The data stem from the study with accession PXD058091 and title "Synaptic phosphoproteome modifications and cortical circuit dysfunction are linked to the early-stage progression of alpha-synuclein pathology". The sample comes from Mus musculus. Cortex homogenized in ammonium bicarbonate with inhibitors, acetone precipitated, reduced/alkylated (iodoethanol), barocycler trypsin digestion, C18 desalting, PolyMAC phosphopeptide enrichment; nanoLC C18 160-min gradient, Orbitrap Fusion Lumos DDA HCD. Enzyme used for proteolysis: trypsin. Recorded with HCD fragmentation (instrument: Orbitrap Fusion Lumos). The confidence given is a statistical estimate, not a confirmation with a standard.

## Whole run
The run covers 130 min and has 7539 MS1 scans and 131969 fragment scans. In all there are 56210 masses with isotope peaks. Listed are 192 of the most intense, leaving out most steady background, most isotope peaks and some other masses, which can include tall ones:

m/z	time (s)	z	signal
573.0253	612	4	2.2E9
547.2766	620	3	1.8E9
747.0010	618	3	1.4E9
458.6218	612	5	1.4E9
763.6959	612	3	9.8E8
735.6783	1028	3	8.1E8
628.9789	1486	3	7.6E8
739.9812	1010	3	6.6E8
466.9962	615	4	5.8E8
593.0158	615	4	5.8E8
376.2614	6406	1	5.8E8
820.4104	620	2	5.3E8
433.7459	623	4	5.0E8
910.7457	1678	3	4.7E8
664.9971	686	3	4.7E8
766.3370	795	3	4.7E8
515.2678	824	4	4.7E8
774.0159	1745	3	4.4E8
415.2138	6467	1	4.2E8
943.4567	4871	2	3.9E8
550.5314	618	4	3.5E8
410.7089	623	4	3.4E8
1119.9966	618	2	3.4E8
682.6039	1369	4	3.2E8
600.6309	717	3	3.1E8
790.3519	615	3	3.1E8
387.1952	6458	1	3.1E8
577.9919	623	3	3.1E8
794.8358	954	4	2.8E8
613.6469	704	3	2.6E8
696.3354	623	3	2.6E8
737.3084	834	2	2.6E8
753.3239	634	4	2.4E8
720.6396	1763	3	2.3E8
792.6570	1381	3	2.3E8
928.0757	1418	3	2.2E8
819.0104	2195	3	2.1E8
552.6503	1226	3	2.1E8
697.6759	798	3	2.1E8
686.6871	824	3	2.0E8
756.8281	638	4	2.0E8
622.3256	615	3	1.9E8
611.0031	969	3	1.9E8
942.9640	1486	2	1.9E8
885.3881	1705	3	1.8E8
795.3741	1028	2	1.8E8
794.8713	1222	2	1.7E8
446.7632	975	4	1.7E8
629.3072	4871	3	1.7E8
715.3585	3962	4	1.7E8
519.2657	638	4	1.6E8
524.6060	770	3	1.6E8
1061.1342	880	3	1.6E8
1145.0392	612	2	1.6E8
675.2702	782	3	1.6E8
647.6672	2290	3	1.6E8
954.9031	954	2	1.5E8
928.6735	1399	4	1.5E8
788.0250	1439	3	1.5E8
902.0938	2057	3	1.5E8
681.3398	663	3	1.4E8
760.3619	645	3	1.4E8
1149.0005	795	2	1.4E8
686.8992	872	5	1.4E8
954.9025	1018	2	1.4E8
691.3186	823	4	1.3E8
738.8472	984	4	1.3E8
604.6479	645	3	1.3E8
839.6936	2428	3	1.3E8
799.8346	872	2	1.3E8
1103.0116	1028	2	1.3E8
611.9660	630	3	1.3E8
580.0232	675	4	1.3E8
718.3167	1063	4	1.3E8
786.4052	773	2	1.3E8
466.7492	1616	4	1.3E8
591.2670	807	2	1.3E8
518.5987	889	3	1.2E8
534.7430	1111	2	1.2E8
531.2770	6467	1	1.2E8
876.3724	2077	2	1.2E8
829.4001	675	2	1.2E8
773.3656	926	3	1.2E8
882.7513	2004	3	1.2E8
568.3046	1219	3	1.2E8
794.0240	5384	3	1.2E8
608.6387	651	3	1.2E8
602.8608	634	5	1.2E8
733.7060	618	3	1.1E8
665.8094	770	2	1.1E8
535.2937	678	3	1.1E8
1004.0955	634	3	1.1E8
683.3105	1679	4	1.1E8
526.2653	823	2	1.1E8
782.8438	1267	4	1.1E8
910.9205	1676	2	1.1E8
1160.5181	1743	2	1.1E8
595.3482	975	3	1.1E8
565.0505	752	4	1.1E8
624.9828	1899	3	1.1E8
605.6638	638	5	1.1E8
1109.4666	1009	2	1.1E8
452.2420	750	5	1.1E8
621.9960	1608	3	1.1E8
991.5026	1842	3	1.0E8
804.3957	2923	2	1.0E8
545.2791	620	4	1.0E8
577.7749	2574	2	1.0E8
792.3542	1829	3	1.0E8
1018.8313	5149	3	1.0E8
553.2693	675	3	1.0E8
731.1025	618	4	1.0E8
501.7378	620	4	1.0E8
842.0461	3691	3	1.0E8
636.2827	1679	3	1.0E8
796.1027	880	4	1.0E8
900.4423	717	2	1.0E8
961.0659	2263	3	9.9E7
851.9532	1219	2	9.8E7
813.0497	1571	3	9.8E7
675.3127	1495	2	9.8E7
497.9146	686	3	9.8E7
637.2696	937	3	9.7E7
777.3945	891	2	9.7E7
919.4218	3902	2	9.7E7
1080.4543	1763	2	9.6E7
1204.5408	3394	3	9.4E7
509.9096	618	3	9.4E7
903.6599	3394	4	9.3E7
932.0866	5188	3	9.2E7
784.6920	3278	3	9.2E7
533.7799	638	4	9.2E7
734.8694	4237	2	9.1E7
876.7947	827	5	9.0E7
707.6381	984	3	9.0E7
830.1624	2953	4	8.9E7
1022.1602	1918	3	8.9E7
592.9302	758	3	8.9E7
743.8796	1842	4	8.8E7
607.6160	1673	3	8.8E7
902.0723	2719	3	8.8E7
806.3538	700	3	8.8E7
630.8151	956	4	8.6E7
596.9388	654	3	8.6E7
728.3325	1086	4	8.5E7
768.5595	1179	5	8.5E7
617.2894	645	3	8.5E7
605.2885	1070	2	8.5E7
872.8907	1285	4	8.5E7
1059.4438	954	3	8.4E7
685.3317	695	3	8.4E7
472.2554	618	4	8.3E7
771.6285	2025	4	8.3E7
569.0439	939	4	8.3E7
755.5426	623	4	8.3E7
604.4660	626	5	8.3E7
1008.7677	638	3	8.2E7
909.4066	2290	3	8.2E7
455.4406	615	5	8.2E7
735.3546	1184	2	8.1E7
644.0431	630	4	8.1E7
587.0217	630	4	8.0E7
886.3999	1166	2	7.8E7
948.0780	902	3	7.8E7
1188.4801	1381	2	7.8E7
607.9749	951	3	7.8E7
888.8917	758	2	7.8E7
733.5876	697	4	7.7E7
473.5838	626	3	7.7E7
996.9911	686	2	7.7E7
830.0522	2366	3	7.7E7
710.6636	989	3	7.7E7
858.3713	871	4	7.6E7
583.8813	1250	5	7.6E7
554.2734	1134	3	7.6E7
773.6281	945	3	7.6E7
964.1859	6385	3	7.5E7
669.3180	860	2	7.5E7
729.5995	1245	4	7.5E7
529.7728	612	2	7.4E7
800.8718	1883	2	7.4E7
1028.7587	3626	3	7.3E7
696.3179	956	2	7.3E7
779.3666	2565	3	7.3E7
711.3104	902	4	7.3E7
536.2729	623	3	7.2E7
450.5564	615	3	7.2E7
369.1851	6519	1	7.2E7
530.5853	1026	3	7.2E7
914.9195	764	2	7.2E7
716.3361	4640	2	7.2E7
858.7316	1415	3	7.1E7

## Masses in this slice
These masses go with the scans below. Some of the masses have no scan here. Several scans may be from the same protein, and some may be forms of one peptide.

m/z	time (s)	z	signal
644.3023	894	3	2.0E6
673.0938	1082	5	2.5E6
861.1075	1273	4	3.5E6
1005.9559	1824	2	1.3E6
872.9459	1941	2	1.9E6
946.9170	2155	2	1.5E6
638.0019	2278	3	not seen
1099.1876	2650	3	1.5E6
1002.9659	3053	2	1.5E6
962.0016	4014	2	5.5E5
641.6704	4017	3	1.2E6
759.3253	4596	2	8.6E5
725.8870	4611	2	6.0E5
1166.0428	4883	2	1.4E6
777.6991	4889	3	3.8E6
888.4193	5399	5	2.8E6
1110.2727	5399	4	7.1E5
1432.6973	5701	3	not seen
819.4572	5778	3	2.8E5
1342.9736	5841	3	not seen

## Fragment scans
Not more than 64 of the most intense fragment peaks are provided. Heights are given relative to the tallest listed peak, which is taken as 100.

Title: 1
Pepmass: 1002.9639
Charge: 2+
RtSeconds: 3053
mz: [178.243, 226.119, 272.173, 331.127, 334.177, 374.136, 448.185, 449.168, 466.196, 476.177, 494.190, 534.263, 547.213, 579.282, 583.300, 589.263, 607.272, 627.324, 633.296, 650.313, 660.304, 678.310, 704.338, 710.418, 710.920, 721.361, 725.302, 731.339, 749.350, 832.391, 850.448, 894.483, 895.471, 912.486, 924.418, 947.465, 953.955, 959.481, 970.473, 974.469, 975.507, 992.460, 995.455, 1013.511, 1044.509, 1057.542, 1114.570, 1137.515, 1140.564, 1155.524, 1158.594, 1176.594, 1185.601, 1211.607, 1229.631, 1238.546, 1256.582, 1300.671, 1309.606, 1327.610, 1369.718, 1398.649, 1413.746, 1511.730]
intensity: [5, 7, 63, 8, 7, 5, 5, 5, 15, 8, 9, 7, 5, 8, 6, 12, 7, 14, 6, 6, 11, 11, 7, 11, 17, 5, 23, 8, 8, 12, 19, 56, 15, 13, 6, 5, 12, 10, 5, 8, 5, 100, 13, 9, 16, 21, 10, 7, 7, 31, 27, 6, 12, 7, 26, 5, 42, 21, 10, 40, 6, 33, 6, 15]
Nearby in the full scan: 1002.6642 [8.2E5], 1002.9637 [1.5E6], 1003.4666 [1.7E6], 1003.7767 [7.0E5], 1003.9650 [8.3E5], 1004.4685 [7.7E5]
Peptide: GSEGYLAATYPAVGQTS(ph)PR
Confidence: 0.98
Assignments: 272.17 y2 | 331.13 b4 | 334.18 int(GYL) | 466.20 a5 | 476.18 b5-18 | 494.19 b5 | 579.28 a6 | 589.26 b6-18 | 607.27 b6 | 627.32 y6-98 | 650.31 a7 | 660.30 b7-18 | 678.31 b7 | 725.30 y6 | 731.34 b8-18 | 749.35 b8 | 832.39 b9-18 | 894.48 y9-98 | 992.46 y9 | 995.46 b10-18 | 1057.54 y10-98 | 1137.52 y10-18 | 1155.52 y10 | 1158.59 y11-98 | 1229.63 y12-98 | 1256.58 y11 | 1300.67 y13-98 | 1309.61 y12-18 | 1327.61 y12 | 1398.65 y13 | 1413.75 y14-98 | 1511.73 y14

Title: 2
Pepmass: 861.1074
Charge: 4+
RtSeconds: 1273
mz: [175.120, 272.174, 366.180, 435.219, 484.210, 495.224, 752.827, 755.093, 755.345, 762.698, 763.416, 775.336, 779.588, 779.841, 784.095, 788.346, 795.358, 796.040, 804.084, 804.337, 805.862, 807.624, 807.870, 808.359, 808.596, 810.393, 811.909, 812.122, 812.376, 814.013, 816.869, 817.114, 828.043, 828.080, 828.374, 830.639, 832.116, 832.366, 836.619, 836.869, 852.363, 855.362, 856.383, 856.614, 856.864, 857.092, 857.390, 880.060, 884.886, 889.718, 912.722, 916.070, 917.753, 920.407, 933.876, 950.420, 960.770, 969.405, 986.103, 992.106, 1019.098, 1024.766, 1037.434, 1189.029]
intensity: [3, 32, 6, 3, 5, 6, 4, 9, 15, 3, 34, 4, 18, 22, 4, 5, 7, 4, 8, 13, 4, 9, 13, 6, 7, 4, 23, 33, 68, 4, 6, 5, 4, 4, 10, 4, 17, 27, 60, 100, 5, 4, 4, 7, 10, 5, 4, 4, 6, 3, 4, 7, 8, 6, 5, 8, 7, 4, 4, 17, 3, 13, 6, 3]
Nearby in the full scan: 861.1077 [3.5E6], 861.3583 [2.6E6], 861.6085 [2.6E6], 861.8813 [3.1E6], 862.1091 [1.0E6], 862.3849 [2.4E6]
Peptide: LDHELS(ph)LDRESEAGTGSSEHEDGEREGS(ph)PR
Confidence: 0.65
Runners-up: LDHELSLDRES(ph)EAGTGSSEHEDGEREGS(ph)PR (confidence 0.20)
Localization is not certain.
Assignments under the best match: 175.12 y1 | 272.17 y2 | 366.18 b3 | 435.22 y8-98^2 | 484.21 y8^2 | 495.22 b4 | 752.83 b12^2 | 779.84 b13-17^2 | 788.35 b13^2 | 804.08 y28^4 | 804.34 y28^4 M+1 | 805.86 y15-98^2 | 816.87 b14^2 | 836.62 p-98^4 | 836.87 p-98^4 M+1 | 856.38 y16-98^2 | 856.61 p-18^4 | 856.86 p-17^4 | 884.89 y17-98^2 | 889.72 y24^3 | 920.41 y18-98^2 | 933.88 y17^2 | 969.41 y18^2 | 1189.03 b22-98^2

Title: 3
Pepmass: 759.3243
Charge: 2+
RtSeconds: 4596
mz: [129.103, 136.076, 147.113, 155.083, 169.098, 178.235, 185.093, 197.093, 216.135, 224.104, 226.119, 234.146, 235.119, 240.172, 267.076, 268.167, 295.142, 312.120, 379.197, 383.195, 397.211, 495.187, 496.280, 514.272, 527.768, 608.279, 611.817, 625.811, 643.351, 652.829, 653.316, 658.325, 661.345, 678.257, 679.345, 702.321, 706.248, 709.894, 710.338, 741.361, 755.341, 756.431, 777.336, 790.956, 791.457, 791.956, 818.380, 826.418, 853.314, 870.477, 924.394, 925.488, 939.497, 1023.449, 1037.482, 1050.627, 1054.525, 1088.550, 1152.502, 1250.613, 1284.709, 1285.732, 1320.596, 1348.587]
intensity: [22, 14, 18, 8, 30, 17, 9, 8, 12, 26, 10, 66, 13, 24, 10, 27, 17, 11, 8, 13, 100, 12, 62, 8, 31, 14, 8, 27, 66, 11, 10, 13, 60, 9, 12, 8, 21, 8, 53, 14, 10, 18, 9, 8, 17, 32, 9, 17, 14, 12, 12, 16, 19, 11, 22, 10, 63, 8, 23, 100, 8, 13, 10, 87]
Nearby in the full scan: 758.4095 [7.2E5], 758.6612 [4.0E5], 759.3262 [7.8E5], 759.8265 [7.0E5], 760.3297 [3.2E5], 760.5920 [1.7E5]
Peptide: VS(ph)VDS(ph)NLFVYSK
Confidence: 0.99
Assignments: 129.10 y1-18 | 136.08 imm. Y | 147.11 y1 | 169.10 b2-98 | 216.14 y2-18 | 234.15 y2 | 267.08 b2 | 268.17 b3-98 | 379.20 y3-18 | 383.20 b4-98 | 397.21 y3 | 496.28 y4 | 527.77 y9-98^2 | 643.35 y5 | 710.34 p-98^2 | 756.43 y6 | 870.48 y7 | 924.39 b8-98 | 939.50 y8-98 | 1037.48 y8 | 1054.53 y9-98 | 1152.50 y9 | 1320.60 y11-98

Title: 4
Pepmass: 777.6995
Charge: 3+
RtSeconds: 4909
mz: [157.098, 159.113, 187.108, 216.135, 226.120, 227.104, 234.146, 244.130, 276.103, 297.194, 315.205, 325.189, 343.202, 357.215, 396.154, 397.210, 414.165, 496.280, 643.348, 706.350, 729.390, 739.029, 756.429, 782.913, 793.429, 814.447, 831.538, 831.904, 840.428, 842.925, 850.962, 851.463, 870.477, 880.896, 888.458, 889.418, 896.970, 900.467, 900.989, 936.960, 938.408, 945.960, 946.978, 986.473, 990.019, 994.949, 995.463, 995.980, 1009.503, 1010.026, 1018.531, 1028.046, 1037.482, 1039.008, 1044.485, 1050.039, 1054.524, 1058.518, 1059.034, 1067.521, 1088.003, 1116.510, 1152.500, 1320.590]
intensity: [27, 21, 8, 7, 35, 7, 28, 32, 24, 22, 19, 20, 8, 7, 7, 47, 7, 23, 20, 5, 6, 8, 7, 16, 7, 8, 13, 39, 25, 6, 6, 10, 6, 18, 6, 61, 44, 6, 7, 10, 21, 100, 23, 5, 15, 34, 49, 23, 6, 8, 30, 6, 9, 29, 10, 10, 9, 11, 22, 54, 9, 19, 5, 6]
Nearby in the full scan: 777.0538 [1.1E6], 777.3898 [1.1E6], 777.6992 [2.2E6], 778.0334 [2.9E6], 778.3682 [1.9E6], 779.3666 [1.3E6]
Compared with scan 3, the neutral mass is about 813.44 Da heavier. The peaks in common include that scan's y2, y3, y4, y5, y6, y7, y8 and y9.
Peptide: VGSVLDSRVS(ph)VDS(ph)NLFVYSK
Confidence: 0.95
Assignments: 157.10 b2 | 159.11 int(SV-28) | 187.11 int(SV) | 216.14 a3 | 226.12 b3-18 | 234.15 y2 | 244.13 b3 | 315.21 a4 | 325.19 b4-18 | 343.20 b4 | 357.22 int(GSVL) | 397.21 y3 | 496.28 y4 | 643.35 y5 | 756.43 y6 | 814.45 b8 | 831.90 y14-98^2 | 870.48 y7 | 880.90 y14^2 | 889.42 y15-98^2 | 938.41 y15^2 | 945.96 y16-98^2 | 994.95 y16^2 | 1037.48 y8 | 1039.01 y18-98^2 | 1044.49 y17^2 | 1054.52 y9-98 | 1067.52 y19-98^2 | 1088.00 y18^2 | 1116.51 y19^2 | 1152.50 y9 | 1320.59 y11-98

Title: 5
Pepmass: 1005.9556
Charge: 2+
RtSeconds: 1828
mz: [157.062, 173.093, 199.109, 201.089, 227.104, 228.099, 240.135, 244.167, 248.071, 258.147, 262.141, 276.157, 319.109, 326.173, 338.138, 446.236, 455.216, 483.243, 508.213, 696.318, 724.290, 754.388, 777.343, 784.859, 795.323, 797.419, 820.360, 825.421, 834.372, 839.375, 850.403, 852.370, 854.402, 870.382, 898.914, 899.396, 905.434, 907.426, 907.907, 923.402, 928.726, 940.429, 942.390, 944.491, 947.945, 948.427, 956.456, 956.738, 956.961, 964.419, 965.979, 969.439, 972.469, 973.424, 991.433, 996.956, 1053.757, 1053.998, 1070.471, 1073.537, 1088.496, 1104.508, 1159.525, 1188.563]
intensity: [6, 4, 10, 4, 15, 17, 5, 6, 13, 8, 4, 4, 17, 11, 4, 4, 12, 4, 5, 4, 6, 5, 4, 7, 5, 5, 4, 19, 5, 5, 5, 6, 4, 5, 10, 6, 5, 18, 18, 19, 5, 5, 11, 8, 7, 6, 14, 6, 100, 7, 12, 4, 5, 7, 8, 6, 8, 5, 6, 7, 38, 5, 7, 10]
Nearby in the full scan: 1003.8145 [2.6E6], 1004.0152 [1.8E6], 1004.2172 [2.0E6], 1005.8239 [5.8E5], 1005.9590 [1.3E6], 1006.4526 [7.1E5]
Peptide: RQS(ph)ESIAAPPVASEDMDK
Confidence: 0.45
Runners-up: RQSES(ph)IAAPPVASEDMDK (confidence 0.45)
Localization is not certain.
Assignments under the best match: 240.14 int(AAP) | 258.15 int(VAS) | 262.14 y2 | 508.21 y4 | 724.29 y6 | 754.39 b7-98 | 795.32 y7 | 825.42 b8-98 | 852.37 b7 | 923.40 b8 | 956.96 p-98^2 | 973.42 y9-18 | 991.43 y9 | 996.96 p-18^2 | 1070.47 y10-18 | 1088.50 y10 | 1159.53 y11

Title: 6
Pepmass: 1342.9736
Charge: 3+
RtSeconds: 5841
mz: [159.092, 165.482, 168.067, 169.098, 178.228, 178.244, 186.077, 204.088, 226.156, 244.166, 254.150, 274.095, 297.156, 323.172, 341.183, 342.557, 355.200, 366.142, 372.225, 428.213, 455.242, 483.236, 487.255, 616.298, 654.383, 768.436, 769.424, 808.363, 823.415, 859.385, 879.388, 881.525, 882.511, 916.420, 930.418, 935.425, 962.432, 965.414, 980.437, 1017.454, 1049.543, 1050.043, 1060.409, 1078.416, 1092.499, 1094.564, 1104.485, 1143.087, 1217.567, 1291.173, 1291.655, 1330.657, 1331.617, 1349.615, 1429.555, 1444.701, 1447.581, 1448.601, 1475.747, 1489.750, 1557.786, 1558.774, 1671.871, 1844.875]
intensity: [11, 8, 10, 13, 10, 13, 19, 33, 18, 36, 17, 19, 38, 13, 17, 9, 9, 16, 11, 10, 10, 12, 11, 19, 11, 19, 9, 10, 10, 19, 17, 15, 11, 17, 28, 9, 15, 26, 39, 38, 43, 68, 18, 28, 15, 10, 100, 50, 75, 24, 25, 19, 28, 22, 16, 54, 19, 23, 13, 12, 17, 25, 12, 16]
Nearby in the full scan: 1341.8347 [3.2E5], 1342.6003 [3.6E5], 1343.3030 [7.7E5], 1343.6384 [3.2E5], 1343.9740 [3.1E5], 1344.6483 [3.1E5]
Peptide: TES(ph)IEEHATPNSAPAQWPGVSSLINLLSSAQDEDQPK
Confidence: 0.55
Runners-up: T(ph)ESIEEHATPNSAPAQWPGVSSLINLLSSAQDEDQPK (confidence 0.30)
Localization is not certain.
Assignments under the best match: 159.09 imm. W | 169.10 int(AP) | 226.16 y2-18 | 244.17 y2 | 254.15 int(PGV) | 297.16 int(PAQ) | 341.18 int(PGVS) | 355.20 y3-17 | 372.23 y3 | 483.24 int(PAQW) | 487.26 y4 | 616.30 y5 | 859.39 y7 | 879.39 b8-98 | 916.42 b17-98^2 | 930.42 y8 | 965.41 b17^2 | 980.44 b9-98 | 1017.45 y9 | 1049.54 y20^2 | 1050.04 y20^2 M+1 | 1060.41 b9-18 | 1078.42 b9 | 1104.49 y10 | 1217.57 y11 | 1330.66 y12 | 1349.62 b13-98 | 1444.70 y13 | 1447.58 b13 | 1557.79 y14

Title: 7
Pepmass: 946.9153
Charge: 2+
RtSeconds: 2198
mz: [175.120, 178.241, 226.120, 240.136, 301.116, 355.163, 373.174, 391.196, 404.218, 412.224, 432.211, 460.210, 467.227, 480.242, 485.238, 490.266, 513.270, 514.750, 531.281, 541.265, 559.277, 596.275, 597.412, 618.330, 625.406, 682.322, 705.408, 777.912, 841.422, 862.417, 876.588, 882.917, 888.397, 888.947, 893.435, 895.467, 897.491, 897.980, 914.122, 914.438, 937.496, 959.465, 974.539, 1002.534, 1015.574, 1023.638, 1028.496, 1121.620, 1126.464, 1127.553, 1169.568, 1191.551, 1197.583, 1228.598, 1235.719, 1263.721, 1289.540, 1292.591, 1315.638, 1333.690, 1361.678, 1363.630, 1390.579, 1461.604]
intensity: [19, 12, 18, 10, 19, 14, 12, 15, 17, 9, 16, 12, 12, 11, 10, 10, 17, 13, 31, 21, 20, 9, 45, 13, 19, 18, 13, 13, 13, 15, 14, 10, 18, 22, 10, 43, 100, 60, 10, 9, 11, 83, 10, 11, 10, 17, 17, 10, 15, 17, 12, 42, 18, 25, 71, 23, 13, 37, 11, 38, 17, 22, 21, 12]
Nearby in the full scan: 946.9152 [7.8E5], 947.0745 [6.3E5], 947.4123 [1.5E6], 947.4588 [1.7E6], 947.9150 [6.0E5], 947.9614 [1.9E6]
Peptide: SSSGLATYS(ph)PPM(ox)GAVSER
Confidence: 0.99
Assignments: 175.12 y1 | 301.12 b4-18 | 391.20 y3 | 404.22 a5 | 432.21 b5 | 480.24 y9^2 | 485.24 b6-18 | 490.27 y4 | 514.75 y10-98^2 | 596.28 y11-98^2 | 618.33 y6 | 682.32 y13-98^2 | 862.42 y8 | 895.47 y9-64 | 959.47 y9 | 1028.50 y10-98 | 1126.46 y10 | 1191.55 y11-98 | 1289.54 y11 | 1292.59 y12-98 | 1363.63 y13-98 | 1390.58 y12 | 1461.60 y13

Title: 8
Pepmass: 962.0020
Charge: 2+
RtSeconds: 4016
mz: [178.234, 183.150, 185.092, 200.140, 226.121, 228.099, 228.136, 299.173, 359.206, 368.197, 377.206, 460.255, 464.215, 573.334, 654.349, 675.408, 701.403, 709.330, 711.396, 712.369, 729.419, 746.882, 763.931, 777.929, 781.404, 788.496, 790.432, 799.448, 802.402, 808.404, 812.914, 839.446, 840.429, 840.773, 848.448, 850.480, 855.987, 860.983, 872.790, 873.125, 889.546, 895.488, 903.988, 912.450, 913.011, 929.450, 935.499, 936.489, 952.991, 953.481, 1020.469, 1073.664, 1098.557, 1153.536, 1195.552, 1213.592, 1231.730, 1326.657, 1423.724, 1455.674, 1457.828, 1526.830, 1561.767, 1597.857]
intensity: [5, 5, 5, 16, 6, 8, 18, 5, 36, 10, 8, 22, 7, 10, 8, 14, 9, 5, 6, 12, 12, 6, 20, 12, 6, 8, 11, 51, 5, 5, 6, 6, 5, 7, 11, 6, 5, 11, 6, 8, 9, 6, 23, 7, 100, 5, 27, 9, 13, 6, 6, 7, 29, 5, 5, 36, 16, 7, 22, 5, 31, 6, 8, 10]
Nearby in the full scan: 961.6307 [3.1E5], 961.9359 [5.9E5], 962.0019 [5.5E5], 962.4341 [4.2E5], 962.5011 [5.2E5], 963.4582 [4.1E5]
Peptide: NLAS(ph)PEGTLATLGLKTEK
Confidence: 0.99
Assignments: 200.14 a2 | 228.14 b2 | 299.17 b3 | 368.20 b4-98 | 377.21 y3 | 675.41 y6 | 729.42 y14^2 | 763.93 y15-98^2 | 788.50 y7 | 799.45 y16-98^2 | 812.91 y15^2 | 855.99 y17-98^2 | 889.55 y8 | 913.01 p-98^2 | 936.49 b10-98 | 952.99 p-18^2 | 953.48 p-17^2 | 1073.66 y10 | 1231.73 y12 | 1457.83 y14

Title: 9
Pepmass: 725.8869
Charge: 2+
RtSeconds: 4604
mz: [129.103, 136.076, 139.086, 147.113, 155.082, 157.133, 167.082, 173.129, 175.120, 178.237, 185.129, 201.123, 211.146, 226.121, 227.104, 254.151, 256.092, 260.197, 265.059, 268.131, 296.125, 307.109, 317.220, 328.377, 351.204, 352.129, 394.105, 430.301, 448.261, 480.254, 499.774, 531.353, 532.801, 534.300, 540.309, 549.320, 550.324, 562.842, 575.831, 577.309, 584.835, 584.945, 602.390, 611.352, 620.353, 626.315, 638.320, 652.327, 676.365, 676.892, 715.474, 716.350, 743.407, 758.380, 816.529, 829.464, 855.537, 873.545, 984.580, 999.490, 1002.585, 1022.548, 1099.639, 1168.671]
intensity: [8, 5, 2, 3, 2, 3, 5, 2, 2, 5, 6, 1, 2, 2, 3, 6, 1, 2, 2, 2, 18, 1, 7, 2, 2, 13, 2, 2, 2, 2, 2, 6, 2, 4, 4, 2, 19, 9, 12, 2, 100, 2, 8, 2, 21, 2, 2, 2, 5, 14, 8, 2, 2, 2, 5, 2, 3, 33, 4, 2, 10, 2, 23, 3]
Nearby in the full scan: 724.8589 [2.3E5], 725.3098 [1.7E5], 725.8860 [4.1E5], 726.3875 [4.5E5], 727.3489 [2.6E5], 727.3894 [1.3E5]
Peptide: LAS(ph)PEGTLATLGLK
Confidence: 0.99
Assignments: 129.10 y1-18 | 147.11 y1 | 157.13 a2 | 185.13 b2 | 227.10 int(PE) | 254.15 b3-98 | 260.20 y2 | 265.06 int(S(ph)P) | 317.22 y3 | 351.20 b4-98 | 352.13 b3 | 394.11 int(S(ph)PE) | 430.30 y4 | 531.35 y5 | 550.32 y11^2 | 584.84 y12-98^2 | 602.39 y6 | 620.35 y13-98^2 | 638.32 b7-98 | 676.89 p-98^2 | 715.47 y7 | 816.53 y8 | 855.54 y9-18 | 873.55 y9 | 984.58 y10-18 | 1002.59 y10 | 1099.64 y11 | 1168.67 y12-98

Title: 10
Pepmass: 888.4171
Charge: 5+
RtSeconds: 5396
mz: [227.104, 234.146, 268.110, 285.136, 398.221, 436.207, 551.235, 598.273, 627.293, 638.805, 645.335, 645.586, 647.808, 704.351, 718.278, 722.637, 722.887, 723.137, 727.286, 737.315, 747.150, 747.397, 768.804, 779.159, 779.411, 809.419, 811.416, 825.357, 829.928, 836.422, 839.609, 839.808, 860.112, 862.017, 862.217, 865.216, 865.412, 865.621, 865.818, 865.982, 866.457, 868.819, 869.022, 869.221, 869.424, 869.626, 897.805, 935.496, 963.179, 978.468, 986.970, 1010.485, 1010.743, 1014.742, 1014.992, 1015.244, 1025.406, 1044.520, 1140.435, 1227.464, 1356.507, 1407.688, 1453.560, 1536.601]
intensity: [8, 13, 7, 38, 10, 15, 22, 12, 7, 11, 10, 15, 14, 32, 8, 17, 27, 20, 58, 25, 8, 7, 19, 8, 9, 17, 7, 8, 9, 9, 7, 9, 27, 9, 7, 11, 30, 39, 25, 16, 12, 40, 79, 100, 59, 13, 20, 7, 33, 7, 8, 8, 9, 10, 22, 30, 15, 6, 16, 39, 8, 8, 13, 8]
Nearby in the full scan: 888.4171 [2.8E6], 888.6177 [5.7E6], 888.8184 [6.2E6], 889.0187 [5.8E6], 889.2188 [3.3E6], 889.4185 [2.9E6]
Peptide: FHLNDLAC(cam)HSVLPLLLTSSHHNALLT(ph)PESDC(cam)QWDSDSK
Confidence: 0.90
Assignments: 227.10 int(PE) | 234.15 y2 | 285.14 b2 | 398.22 b3 | 436.21 y4 | 551.24 y5 | 598.27 b10^2 | 627.29 b5 | 638.81 b11-18^2 | 647.81 b11^2 | 704.35 b12^2 | 718.28 y12-18^2 | 727.29 y12^2 | 737.32 y6 | 768.80 y13-98^2 | 809.42 b14^2 | 811.42 b7 | 860.11 b23^3 | 865.82 y14-17^2 | 868.82 p-98^5 | 869.02 p-98^5 M+1 | 869.22 p-98^5 M+2 | 869.42 p-98^5 M+3 | 897.81 b24^3 | 935.50 b25^3 | 1025.41 y8 | 1140.44 y9 | 1227.46 y10 | 1356.51 y11 | 1407.69 b12 | 1453.56 y12 | 1536.60 y13-98

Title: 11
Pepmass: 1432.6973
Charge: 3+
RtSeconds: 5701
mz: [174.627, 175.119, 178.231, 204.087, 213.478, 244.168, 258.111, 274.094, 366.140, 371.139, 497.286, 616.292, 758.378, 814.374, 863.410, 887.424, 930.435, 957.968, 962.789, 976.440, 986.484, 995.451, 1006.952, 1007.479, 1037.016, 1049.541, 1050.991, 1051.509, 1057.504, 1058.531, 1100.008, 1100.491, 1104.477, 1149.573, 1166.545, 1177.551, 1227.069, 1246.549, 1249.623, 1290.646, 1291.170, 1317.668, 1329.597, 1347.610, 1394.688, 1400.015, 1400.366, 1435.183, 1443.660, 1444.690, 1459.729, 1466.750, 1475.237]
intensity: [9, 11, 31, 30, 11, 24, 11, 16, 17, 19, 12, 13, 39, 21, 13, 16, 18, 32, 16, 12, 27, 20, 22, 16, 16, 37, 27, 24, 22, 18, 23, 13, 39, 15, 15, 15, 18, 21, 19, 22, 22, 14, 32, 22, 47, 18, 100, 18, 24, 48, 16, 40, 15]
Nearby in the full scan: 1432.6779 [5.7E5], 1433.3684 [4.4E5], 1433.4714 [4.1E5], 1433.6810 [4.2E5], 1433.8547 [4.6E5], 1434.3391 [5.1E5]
Peptide: LRTES(ph)IEEHATPNSAPAQWPGVSSLINLLSSAQDEDQPK
Confidence: 0.60
Runners-up: LRT(ph)ESIEEHATPNSAPAQWPGVSSLINLLSSAQDEDQPK (confidence 0.25)
Localization is not certain.
Assignments under the best match: 244.17 y2 | 616.29 y5 | 814.37 b14-18^2 | 930.44 y8 | 957.97 b18-98^2 | 1006.95 b18^2 | 1049.54 y20^2 | 1050.99 b19-98^2 | 1100.01 b19^2 | 1104.48 y10 | 1246.55 b10 | 1249.62 b11-98 | 1290.65 y24^2 | 1317.67 y25-17^2 | 1329.60 b11-18 | 1347.61 b11 | 1400.02 p-98^3 | 1444.69 y13 | 1475.24 y28^2

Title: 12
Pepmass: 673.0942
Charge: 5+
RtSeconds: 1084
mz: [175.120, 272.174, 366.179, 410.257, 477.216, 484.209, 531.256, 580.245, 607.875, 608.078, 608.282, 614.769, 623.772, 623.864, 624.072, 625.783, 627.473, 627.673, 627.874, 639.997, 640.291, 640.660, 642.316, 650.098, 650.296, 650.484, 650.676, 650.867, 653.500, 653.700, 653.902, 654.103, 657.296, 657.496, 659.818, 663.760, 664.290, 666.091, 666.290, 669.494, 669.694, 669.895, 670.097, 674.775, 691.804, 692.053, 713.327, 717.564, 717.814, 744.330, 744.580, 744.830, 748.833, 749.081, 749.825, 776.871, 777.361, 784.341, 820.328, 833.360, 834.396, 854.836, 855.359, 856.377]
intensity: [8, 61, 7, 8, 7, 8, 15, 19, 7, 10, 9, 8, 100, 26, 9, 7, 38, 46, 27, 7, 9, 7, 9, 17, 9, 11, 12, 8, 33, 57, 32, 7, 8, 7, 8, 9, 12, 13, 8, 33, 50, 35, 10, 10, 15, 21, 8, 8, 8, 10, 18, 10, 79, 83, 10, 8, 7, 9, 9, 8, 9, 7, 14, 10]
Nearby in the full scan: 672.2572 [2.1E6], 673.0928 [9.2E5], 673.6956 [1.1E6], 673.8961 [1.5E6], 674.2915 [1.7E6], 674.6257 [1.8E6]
Peptide: LDHELSLDRESEAGTGSSEHEDGEREGS(ph)PR
Confidence: 0.60
Assignments: 175.12 y1 | 272.17 y2 | 366.18 b3 | 477.22 b4-18 | 484.21 y8^2 | 625.78 y11-98^2 | 627.47 y28^5 | 627.67 y28^5 M+1 | 627.87 y28^5 M+2 | 653.50 p-98^5 | 653.70 p-98^5 M+1 | 653.90 p-98^5 M+2 | 654.10 p-98^5 M+3 | 669.49 p-18^5 | 669.69 p-17^5 | 669.90 p-17^5 M+1 | 670.10 p-17^5 M+2 | 674.78 y11^2 | 776.87 b14^2 | 854.84 y15^2 | 856.38 y16-98^2

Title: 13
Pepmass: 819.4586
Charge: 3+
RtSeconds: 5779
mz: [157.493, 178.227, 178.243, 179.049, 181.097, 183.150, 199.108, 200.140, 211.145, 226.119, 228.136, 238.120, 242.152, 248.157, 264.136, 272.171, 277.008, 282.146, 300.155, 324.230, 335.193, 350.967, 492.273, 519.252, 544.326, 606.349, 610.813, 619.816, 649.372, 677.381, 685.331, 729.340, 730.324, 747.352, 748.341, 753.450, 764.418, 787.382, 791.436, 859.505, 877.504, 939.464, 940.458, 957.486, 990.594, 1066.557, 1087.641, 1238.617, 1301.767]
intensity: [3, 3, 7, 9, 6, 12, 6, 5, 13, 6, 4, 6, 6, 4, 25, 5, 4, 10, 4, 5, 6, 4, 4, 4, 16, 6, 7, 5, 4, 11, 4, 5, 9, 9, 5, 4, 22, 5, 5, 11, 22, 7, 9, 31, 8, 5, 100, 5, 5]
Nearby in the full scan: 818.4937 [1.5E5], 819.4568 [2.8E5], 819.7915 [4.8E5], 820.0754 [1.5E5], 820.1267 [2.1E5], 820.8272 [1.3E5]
Peptide: QLQS(ph)PLPLPTTLPLLSASIASTK
Confidence: 0.99
Assignments: 181.10 int(PT-18) | 183.15 int(PL-28) | 199.11 int(PT) | 211.15 int(PL) | 242.15 b2 | 248.16 y2 | 282.15 int(PTT-18) | 300.16 int(PTT) | 324.23 int(LPL) | 335.19 y3 | 544.33 y11^2 | 606.35 y6 | 649.37 b6-98 | 677.38 y7 | 729.34 b6-18 | 730.32 b6-17 | 747.35 b6 | 764.42 y8 | 859.51 b8-98 | 877.50 y9 | 939.46 b8-18 | 940.46 b8-17 | 957.49 b8 | 990.59 y10 | 1087.64 y11 | 1238.62 b11-18 | 1301.77 y13

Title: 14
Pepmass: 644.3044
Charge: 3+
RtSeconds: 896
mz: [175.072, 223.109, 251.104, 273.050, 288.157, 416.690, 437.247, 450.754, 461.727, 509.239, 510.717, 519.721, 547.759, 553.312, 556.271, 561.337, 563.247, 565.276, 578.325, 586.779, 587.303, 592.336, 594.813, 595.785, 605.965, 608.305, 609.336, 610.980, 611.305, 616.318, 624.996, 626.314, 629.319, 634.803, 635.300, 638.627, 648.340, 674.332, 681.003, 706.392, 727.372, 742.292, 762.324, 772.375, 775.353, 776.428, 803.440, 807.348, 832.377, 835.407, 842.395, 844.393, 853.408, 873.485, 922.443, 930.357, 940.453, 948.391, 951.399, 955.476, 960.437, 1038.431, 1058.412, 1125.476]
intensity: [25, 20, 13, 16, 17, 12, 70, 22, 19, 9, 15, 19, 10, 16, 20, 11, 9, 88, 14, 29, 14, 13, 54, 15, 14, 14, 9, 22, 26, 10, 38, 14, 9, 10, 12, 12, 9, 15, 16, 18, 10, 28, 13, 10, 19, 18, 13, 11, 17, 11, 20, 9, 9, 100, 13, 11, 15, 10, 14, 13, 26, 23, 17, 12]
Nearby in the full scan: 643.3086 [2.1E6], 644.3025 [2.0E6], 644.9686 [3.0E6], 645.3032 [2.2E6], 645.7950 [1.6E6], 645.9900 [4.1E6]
Peptide: KS(ph)MSLDMGQPSQANTKK
Confidence: 0.55
Runners-up: KSMS(ph)LDMGQPSQANTKK (confidence 0.35)
Localization is not certain.
Assignments under the best match: 416.69 b8-98^2 | 437.25 y8^2 | 561.34 y5 | 638.63 p-17^3 | 742.29 b6 | 775.35 b7-98 | 776.43 y7 | 832.38 b8-98 | 873.49 y8 | 930.36 b8 | 960.44 b9-98 | 1058.41 b9

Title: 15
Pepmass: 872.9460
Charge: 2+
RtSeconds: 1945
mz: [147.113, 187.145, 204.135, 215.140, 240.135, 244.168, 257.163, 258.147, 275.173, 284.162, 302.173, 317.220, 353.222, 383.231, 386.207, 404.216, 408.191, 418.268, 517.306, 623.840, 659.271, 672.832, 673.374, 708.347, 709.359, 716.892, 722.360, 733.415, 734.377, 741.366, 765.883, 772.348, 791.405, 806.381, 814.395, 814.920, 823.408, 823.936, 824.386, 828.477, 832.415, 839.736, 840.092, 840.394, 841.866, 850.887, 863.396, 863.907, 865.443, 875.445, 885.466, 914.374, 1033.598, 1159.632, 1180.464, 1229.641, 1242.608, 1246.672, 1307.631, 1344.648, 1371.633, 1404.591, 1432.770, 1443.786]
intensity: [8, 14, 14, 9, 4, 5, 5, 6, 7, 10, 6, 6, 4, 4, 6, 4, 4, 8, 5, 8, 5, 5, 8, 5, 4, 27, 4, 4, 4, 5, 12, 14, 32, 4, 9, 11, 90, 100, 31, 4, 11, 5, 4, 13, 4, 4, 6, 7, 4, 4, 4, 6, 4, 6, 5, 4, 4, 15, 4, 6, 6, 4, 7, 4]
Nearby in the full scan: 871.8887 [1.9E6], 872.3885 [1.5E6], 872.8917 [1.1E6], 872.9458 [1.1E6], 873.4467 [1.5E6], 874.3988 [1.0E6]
Peptide: TISVSGS(ph)TAKDTVTIGK
Confidence: 0.55
Runners-up: TISVS(ph)GSTAKDTVTIGK (confidence 0.40)
Localization is not certain.
Assignments under the best match: 147.11 y1 | 187.15 a2 | 204.14 y2 | 215.14 b2 | 284.16 b3-18 | 302.17 b3 | 317.22 y3 | 383.23 b4-18 | 418.27 y4 | 517.31 y10^2 | 623.84 y13-98^2 | 672.83 y13^2 | 673.37 y14-98^2 | 716.89 y15-98^2 | 722.36 y14^2 | 733.42 y7 | 765.88 y15^2 | 1033.60 y10 | 1159.63 y12-98 | 1229.64 b13-98 | 1246.67 y13-98 | 1344.65 y13 | 1432.77 y15-98 | 1443.79 b15-98

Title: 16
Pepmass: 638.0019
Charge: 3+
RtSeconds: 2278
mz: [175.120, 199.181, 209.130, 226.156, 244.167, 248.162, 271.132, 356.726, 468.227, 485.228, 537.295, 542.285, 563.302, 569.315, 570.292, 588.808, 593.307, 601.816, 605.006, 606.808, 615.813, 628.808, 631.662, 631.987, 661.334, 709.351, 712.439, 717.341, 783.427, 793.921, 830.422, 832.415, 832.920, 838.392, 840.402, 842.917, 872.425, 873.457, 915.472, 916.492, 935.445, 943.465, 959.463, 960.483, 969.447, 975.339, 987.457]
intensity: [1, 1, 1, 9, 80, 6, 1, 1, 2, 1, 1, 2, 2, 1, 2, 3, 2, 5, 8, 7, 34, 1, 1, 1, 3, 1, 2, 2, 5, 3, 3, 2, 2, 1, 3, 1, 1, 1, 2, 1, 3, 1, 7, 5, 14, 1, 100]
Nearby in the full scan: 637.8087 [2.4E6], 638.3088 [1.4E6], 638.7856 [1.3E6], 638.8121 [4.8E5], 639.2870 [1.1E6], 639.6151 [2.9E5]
Peptide: LLGTRKS(ph)FDHLISDTK with an M+1 precursor
Confidence: 0.55
Runners-up: LLGT(ph)RKSFDHLISDTK with an M+1 precursor (confidence 0.20)
Localization is not certain.
Assignments under the best match: 199.18 a2 | 248.16 y2 | 563.30 y5 | 569.32 b10-98^2 | 605.01 p-98^3 | 631.66 p-18^3 | 631.99 p-17^3 | 783.43 b14-98^2 | 793.92 y14-98^2 | 832.42 b14^2 | 832.92 b14^2 M+1 | 842.92 y14^2

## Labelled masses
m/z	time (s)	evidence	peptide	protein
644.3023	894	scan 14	KS(ph)MSLDMGQPSQANTKK (site uncertain)	Nf1
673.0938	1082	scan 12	LDHELSLDRESEAGTGSSEHEDGEREGS(ph)PR (uncertain)	Dmxl2, if the peptide is right
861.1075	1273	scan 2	LDHELS(ph)LDRESEAGTGSSEHEDGEREGS(ph)PR (site uncertain)	Dmxl2
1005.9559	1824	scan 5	RQS(ph)ESIAAPPVASEDMDK (site uncertain)	Dmxl2
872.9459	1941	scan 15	TISVSGS(ph)TAKDTVTIGK (site uncertain)	Dmxl2
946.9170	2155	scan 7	SSSGLATYS(ph)PPM(ox)GAVSER	Nf1
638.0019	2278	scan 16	LLGTRKS(ph)FDHLISDTK with an M+1 precursor (uncertain)	Nf1, if the peptide is right
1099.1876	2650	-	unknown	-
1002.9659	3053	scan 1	GSEGYLAATYPAVGQTS(ph)PR	Nf1
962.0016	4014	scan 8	NLAS(ph)PEGTLATLGLKTEK	Dmxl2
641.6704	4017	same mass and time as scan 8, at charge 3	NLAS(ph)PEGTLATLGLKTEK	Dmxl2
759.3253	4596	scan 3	VS(ph)VDS(ph)NLFVYSK	Dmxl2
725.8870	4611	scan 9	LAS(ph)PEGTLATLGLK	Dmxl2
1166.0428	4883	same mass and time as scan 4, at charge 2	VGSVLDSRVS(ph)VDS(ph)NLFVYSK	Dmxl2
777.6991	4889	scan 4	VGSVLDSRVS(ph)VDS(ph)NLFVYSK	Dmxl2
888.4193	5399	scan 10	FHLNDLAC(cam)HSVLPLLLTSSHHNALLT(ph)PESDC(cam)QWDSDSK	Dmxl2
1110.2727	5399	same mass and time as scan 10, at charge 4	FHLNDLAC(cam)HSVLPLLLTSSHHNALLT(ph)PESDC(cam)QWDSDSK	Dmxl2
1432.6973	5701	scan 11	LRTES(ph)IEEHATPNSAPAQWPGVSSLINLLSSAQDEDQPK (site uncertain)	Dmxl2
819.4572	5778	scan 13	QLQS(ph)PLPLPTTLPLLSASIASTK	Dmxl2
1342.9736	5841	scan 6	TES(ph)IEEHATPNSAPAQWPGVSSLINLLSSAQDEDQPK (site uncertain)	Dmxl2

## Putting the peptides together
- Scans 1, 7 and 14: 3 peptides of Neurofibromin (Nf1, Q04690). These scans cover residues 858-875, 2501-2519 and 2522-2538 of its 2841 residues. Scan 16 may belong here too.
- Scans 2, 3, 4, 5, 6, 8, 9, 10, 11, 13 and 15: 11 peptides of DmX-like protein 2 (Dmxl2, Q8BPN8). These scans cover residues 446-475, 650-687, 1132-1151, 1397-1413, 1853-1870, 2189-2211, 2296-2334 and 2392-2409 of its 3032 residues. Scan 12 may belong here too.